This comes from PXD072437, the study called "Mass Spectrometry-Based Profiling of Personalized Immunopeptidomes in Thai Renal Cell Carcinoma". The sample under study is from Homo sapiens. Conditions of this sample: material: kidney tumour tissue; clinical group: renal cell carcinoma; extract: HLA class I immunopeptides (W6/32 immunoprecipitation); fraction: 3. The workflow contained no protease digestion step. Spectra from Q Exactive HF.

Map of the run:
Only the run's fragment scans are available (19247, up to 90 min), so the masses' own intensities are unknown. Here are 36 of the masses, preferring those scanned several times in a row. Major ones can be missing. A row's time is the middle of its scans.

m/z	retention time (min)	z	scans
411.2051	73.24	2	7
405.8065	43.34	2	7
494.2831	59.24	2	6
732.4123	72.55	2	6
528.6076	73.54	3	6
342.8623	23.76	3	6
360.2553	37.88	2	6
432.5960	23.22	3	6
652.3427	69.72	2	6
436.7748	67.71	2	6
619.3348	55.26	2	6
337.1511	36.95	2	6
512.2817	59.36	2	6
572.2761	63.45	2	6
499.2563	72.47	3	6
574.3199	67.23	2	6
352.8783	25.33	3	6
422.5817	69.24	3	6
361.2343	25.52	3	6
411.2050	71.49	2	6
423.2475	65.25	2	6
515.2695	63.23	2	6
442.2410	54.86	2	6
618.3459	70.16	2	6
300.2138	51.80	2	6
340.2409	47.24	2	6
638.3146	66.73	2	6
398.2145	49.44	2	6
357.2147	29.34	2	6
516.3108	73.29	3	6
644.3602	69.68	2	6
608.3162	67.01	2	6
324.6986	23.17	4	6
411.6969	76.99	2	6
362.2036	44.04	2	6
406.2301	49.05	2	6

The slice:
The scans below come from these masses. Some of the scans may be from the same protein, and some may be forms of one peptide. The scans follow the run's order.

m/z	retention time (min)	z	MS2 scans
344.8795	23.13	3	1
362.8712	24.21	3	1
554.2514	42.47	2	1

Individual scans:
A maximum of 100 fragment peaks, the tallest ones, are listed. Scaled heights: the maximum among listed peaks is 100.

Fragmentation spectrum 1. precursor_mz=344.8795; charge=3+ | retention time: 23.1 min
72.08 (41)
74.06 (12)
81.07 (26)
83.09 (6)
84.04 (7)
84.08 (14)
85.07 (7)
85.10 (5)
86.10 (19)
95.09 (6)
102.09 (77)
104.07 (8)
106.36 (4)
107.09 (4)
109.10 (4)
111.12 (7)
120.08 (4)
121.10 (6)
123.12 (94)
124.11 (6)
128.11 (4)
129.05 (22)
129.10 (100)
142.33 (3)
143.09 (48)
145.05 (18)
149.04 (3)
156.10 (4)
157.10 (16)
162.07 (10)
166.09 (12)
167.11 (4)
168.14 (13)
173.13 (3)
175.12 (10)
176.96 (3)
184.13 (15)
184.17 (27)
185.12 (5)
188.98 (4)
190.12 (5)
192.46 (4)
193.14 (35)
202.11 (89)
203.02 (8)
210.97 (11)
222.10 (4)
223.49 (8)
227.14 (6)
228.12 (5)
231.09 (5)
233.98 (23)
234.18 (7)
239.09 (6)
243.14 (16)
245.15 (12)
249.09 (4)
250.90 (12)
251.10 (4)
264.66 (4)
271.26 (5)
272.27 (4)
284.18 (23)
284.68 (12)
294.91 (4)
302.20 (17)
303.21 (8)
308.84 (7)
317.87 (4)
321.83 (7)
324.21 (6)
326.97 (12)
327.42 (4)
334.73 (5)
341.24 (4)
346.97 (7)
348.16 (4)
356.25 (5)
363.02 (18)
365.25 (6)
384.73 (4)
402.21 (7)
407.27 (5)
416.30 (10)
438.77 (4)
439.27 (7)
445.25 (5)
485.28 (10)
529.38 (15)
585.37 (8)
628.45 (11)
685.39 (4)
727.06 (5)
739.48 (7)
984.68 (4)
Top hit: GVM(ox)TVLIKR (0.99)
Protein: Heat shock cognate 71 kDa protein (HSPA8, P11142)
Peak annotations: 72.08 immonium V | 74.06 immonium T | 84.08 immonium K-NH3 | 86.10 immonium L/I | 129.10 a2+ | 157.10 b2+ | 175.12 y1+ | 303.21 y2+ | 348.16 internal-VM(ox)T | 356.25 y6-H2O++ | 365.25 y6++ | 416.30 y3+ | 438.77 y7++ | 529.38 y4+ | 628.45 y5+

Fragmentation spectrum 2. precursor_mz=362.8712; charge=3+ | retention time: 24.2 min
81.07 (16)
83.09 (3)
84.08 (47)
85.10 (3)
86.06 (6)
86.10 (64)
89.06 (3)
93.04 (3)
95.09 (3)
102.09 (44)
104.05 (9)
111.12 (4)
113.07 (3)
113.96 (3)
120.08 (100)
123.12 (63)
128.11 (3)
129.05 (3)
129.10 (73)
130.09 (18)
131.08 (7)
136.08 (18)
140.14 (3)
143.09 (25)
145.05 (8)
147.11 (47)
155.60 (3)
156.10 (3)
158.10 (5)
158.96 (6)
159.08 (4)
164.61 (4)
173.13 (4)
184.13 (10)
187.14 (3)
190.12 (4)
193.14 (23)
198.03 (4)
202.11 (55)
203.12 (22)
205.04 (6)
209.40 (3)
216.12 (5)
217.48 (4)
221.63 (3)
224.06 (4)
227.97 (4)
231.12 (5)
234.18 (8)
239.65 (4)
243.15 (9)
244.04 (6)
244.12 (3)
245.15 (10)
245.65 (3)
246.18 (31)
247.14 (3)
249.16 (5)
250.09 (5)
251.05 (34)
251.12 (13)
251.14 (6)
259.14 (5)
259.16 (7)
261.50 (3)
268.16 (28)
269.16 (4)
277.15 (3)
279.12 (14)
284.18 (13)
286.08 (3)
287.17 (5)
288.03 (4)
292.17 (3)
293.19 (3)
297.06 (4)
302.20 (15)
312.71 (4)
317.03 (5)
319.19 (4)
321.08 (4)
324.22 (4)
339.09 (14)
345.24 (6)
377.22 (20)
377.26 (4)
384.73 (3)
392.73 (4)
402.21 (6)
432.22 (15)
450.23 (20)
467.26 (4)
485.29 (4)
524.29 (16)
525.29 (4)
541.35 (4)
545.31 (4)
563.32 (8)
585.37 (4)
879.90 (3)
Top hit: GTKYIFMVK (0.99)
Protein: E3 ubiquitin-protein ligase Midline-1 (MID1, O15344)
Peak annotations: 84.08 immonium K-NH3 | 86.10 immonium L/I | 104.05 immonium M | 120.08 immonium F | 129.10 y1-H2O+ | 130.09 y1-NH3+ | 131.08 a2+ | 136.08 immonium Y | 147.11 y1+ | 159.08 b2+ | 246.18 y2+ | 269.16 b3-H2O+ | 287.17 b3+ | 319.19 y5++ | 377.22 y3+ | 432.22 b4-H2O+ | 450.23 b4+ | 524.29 y4+ | 545.31 b5-H2O+ | 563.32 b5+

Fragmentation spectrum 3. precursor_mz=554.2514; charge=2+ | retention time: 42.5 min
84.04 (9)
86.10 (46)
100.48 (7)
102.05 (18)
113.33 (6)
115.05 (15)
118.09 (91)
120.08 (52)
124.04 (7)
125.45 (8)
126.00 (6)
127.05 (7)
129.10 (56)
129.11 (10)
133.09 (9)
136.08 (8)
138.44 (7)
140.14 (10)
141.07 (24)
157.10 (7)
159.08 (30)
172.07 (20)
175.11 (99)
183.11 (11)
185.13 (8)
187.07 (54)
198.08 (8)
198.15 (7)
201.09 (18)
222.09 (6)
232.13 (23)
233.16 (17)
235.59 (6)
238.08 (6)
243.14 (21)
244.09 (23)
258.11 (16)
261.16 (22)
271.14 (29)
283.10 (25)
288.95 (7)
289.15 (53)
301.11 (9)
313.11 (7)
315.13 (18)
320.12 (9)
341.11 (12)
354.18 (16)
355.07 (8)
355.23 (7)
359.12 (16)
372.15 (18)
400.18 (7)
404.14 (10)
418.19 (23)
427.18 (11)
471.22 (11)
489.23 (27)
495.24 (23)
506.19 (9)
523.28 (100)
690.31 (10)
Top hit: GEGDFLAEGGGV (0.99)
Protein: Fibrinogen alpha chain (FGA, P02671)
Peak annotations: 84.04 immonium E-H2O | 86.10 immonium L/I | 102.05 immonium E | 115.05 internal-GG | 118.09 y1+ | 120.08 immonium F | 157.10 y2-H2O+ | 159.08 a2+ | 172.07 internal-GGG | 175.11 y2+ | 185.13 internal-LA | 187.07 b2+ | 201.09 internal-AE | 232.13 y3+ | 233.16 internal-FL-CO | 244.09 b3+ | 258.11 internal-AEG | 261.16 internal-FL | 271.14 y4-H2O+ | 289.15 y4+ | 301.11 internal-EGGG | 315.13 internal-AEGG | 320.12 internal-GDF | 341.11 b4-H2O+ | 359.12 b4+ | 400.18 y5-H2O+ | 418.19 y5+ | 471.22 y6-H2O+ | 489.23 y6+ | 506.19 b5+ | 690.31 b7+

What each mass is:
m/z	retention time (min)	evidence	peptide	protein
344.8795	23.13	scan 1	GVM(ox)TVLIKR	HSPA8
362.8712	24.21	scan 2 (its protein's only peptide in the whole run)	GTKYIFMVK	MID1 (rests on one peptide)
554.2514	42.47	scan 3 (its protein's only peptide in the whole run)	GEGDFLAEGGGV	FGA (rests on one peptide)